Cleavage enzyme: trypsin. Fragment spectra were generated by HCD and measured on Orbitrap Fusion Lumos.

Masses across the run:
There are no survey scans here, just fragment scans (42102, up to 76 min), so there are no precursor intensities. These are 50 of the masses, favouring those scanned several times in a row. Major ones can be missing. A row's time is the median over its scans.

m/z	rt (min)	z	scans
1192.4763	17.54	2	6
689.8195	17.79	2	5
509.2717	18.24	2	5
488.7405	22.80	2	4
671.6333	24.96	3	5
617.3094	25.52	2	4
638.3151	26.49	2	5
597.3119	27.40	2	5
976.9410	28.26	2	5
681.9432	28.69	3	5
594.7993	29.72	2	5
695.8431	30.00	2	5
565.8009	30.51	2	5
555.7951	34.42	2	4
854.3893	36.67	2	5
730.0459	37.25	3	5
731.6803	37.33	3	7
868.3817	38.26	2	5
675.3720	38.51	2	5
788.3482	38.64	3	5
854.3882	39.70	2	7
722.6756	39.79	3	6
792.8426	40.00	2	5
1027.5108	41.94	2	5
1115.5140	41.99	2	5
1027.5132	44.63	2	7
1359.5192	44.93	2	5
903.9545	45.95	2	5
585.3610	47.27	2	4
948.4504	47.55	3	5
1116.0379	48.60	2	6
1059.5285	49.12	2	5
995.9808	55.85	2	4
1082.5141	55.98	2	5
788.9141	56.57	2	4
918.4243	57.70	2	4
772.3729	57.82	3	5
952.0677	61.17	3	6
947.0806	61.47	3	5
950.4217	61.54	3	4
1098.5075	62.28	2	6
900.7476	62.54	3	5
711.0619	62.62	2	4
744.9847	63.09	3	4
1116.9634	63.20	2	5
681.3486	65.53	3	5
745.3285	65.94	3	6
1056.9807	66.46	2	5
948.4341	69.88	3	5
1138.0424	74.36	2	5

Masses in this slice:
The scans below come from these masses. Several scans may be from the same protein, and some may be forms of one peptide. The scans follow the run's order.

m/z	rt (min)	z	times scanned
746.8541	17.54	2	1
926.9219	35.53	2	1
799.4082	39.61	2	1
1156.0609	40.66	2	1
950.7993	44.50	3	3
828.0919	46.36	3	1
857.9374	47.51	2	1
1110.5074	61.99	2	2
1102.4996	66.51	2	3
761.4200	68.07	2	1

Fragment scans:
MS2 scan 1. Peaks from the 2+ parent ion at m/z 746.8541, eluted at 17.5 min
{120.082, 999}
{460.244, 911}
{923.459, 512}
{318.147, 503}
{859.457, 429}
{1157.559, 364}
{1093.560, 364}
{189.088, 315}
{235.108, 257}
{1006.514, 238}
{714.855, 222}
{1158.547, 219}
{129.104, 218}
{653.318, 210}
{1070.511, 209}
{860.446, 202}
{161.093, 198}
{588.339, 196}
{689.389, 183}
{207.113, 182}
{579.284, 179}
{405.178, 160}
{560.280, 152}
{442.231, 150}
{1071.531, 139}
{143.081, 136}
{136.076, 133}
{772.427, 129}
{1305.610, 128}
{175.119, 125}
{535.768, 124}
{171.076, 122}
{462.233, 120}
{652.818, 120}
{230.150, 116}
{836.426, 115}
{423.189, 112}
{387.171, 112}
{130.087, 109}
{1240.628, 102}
Top hit: STFSFSM(+15.99)TKPSEK
Assignment confidence: 0.99
Fragment matches:
y4	460.244
y5	588.339
y6	689.389
y7	836.426
y8	923.459
y8++	462.233
y9++	535.768
y10	1157.559
y10++	579.284
y11++	652.818
b2	189.088
b4	423.189
y1-H2O	129.104
y1-NH3	130.087
y4-H2O	442.231
y7-CH4SO	772.427
y8-CH4SO	859.457
y10-CH4SO	1093.560
y11-CH4SO	1240.628
b2-H2O	171.076
b3-H2O	318.147
b4-H2O	405.178
a2	161.093
p-CH4SO++	714.855
internal FS-CO	207.113
internal TK	230.150
internal FS	235.108
imm F	120.082

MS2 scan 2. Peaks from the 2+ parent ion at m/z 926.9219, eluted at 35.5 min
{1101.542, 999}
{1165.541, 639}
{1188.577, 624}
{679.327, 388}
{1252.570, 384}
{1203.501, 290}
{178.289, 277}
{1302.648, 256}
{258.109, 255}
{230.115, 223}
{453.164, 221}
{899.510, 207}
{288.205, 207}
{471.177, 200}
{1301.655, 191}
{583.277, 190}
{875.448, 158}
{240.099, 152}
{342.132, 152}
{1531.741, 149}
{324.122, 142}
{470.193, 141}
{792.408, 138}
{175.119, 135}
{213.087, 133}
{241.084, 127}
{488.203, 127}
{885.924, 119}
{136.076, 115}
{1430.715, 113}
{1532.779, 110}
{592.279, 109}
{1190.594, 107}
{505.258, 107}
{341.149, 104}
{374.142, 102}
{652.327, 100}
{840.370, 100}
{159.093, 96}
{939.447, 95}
Top hit: QETELSPEM(+15.99)ISSGSWR
Assignment confidence: 0.99
Fragment matches:
y1	175.119
y4	505.258
y5	592.279
y6	679.327
y7	792.408
y8	939.447
y10	1165.541
y10++	583.277
y11	1252.570
b2	258.109
b4	488.203
y8-CH4SO	875.448
y10-CH4SO	1101.542
y11-CH4SO	1188.577
y12-CH4SO	1301.655
b2-H2O	240.099
b2-NH3	241.084
b3-H2O	341.149
b3-NH3	342.132
b4-H2O	470.193
b4-NH3	471.177
a2	230.115
internal PEM(+15.99)	374.142
imm W	159.093
y12-CH4SO M+1	1302.648

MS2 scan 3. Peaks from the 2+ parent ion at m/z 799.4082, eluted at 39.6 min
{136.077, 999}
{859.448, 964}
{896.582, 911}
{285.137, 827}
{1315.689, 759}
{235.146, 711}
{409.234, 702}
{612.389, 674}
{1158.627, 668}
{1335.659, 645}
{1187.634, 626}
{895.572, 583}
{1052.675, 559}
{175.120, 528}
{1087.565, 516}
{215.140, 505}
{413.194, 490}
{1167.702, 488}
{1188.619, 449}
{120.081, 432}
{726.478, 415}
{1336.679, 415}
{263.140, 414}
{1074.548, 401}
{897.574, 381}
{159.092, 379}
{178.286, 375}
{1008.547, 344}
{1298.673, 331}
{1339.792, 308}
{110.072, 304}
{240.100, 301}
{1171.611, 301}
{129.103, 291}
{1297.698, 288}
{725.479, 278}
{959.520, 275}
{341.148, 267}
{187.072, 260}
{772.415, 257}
Top hit: YVFTDISYSIPHR
Assignment confidence: 0.99
Fragment matches:
y1	175.120
y3	409.234
y6	772.415
y7	859.448
y9	1087.565
y10	1188.619
b2	263.140
a2	235.146
imm H	110.072
imm F	120.081
imm Y	136.077

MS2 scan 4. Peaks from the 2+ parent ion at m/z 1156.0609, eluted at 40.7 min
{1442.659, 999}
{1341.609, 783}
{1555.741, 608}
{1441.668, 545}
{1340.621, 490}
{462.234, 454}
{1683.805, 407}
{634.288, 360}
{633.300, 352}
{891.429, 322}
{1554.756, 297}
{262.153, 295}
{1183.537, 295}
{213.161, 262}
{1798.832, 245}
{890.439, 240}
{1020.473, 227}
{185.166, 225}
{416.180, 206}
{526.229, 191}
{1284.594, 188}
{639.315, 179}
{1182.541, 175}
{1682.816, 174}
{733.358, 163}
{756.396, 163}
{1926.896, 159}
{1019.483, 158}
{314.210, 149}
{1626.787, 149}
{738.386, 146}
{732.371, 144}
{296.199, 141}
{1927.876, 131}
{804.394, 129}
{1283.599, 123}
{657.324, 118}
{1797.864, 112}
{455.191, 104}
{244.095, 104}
Top hit: no reliable match

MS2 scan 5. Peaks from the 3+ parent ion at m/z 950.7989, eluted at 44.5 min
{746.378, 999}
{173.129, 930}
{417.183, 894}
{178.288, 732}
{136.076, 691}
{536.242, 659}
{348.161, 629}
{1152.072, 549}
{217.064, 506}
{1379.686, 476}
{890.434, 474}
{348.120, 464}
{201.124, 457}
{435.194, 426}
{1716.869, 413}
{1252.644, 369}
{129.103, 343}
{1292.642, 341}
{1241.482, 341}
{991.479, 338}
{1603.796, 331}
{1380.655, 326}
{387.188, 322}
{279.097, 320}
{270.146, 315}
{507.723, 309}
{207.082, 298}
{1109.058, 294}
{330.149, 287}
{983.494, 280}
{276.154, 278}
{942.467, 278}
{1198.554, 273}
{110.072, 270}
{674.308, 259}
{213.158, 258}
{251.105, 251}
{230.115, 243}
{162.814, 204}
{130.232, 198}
Top hit: SLM(+15.99)SISNAGSGLLSHSSTLTGSPIMEEK
Assignment confidence: 0.90
Fragment matches:
y2	276.154
y4	536.242
y6	746.378
y8	890.434
y9	991.479
y12	1292.642
y13	1379.686
y15	1603.796
y16	1716.869
y23++	1152.072
b2	201.124
b3	348.161
b4	435.194
y1-H2O	129.103
y3-H2O	387.188
b3-H2O	330.149
b4-H2O	417.183
a2	173.129
imm H	110.072

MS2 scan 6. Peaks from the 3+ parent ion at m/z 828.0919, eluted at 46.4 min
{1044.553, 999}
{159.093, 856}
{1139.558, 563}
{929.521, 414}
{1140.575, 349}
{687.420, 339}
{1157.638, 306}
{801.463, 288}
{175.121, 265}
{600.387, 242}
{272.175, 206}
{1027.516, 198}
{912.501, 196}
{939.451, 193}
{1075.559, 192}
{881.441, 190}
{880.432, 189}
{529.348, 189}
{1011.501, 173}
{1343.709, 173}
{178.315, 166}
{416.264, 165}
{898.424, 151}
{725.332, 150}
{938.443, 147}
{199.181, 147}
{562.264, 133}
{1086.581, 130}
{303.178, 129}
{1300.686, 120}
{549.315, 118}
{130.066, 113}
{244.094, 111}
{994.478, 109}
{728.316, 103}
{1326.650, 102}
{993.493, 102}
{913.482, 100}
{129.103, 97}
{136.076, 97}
Top hit: ILNAHM(+15.99)DSLQWIDQNSALLQR
Assignment confidence: 0.99
Fragment matches:
y1	175.121
y2	303.178
y3	416.264
y4	529.348
y5	600.387
y6	687.420
y7	801.463
y8	929.521
y9	1044.553
y10	1157.638
y11	1343.709
b5	549.315
b8	898.424
b9	1011.501
b10	1139.558
y8-NH3	912.501
y9-NH3	1027.516
b9-H2O	993.493
b9-NH3	994.478
b10-CH4SO	1075.559
a2	199.181
internal DQ	244.094
imm W	159.093

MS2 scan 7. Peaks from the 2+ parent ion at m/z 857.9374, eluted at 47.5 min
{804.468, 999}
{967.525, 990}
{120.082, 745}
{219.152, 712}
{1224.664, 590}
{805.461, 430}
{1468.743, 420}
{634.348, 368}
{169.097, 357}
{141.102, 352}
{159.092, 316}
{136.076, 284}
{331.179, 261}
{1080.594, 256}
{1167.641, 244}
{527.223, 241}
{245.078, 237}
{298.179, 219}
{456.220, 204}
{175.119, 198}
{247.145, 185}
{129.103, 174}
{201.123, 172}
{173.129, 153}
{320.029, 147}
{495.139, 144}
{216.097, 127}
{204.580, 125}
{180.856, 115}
Top hit: FVDEGSLYGLSIATSR
Assignment confidence: 0.99
Fragment matches:
y1	175.119
y6	634.348
y8	804.468
y9	967.525
y10	1080.594
y11	1167.641
y12	1224.664
y14	1468.743
b2	247.145
a2	219.152
internal SL-CO	173.129
internal SL	201.123
internal DE	245.078
imm F	120.082
imm Y	136.076

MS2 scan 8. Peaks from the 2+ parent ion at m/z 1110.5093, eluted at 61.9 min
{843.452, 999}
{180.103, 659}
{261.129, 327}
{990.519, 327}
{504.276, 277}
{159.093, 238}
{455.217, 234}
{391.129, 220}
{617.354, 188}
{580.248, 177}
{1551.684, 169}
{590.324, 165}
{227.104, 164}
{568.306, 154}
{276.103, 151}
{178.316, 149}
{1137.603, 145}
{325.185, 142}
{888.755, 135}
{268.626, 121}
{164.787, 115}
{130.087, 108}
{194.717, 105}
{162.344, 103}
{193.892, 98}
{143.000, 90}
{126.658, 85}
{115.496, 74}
Top hit: IM(+15.99)QDFESDTFFPEIDLEK
Assignment confidence: 0.90
Fragment matches:
y4	504.276
y5	617.354
y7	843.452
y8	990.519
y9	1137.603
b2	261.129
y1-NH3	130.087
internal PE	227.104
internal M(+15.99)Q	276.103
internal M(+15.99)QD	391.129
internal PEID	455.217
internal PEIDL	568.306

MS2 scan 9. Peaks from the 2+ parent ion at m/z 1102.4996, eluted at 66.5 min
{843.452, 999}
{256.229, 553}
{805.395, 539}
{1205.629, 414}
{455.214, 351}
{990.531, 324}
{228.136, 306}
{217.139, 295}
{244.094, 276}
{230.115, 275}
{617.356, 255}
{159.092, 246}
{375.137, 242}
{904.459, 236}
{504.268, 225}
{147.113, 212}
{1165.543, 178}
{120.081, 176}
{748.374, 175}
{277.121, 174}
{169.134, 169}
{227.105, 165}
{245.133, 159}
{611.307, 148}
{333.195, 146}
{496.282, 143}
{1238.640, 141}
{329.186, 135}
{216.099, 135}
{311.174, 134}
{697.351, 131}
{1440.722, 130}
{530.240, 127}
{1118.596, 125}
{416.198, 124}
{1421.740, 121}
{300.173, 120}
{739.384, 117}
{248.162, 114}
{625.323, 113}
Against scan 8, the neutral mass is about 16.02 Da lighter. The peaks in common include that scan's y4, y5, y7 and y8.
Top hit: IMQDFESDTFFPEIDLEK
Assignment confidence: 0.90
Fragment matches:
y1	147.113
y4	504.268
y5	617.356
y7	843.452
y8	990.531
y10	1238.640
y12	1440.722
b2	245.133
y10-NH3++	611.307
a2	217.139
internal MQD	375.137
internal PEID	455.214
imm F	120.081

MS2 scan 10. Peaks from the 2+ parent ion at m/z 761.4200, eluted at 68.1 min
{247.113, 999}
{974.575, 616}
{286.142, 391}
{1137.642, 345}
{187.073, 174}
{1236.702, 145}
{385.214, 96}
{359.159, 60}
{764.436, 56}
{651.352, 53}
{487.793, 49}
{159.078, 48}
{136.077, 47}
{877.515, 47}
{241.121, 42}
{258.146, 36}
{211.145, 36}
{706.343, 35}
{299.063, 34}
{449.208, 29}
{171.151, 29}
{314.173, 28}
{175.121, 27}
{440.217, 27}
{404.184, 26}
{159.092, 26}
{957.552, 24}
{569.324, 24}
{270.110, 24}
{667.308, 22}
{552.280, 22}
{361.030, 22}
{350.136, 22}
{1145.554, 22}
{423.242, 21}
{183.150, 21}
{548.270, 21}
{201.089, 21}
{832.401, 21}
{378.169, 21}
Top hit: DAVVYPILVEFTR
Assignment confidence: 0.99
Fragment matches:
y1	175.121
y3	423.242
y4	552.280
y5	651.352
y6	764.436
y7	877.515
y8	974.575
y8++	487.793
y9	1137.642
y9++	569.324
y10	1236.702
b2	187.073
b3	286.142
b4	385.214
b5	548.270
y8-NH3	957.552
a2	159.078
a3	258.146
internal PI-CO	183.150
internal PI	211.145
internal EFT	378.169
imm Y	136.077

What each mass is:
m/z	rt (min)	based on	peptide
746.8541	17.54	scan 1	STFSFSM(+15.99)TKPSEK
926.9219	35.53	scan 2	QETELSPEM(+15.99)ISSGSWR
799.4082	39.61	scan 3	YVFTDISYSIPHR
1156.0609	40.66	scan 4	no label
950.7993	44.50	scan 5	SLM(+15.99)SISNAGSGLLSHSSTLTGSPIMEEK
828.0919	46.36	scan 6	ILNAHM(+15.99)DSLQWIDQNSALLQR
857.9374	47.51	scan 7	FVDEGSLYGLSIATSR
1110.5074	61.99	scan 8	IM(+15.99)QDFESDTFFPEIDLEK
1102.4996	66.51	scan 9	IMQDFESDTFFPEIDLEK
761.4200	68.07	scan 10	DAVVYPILVEFTR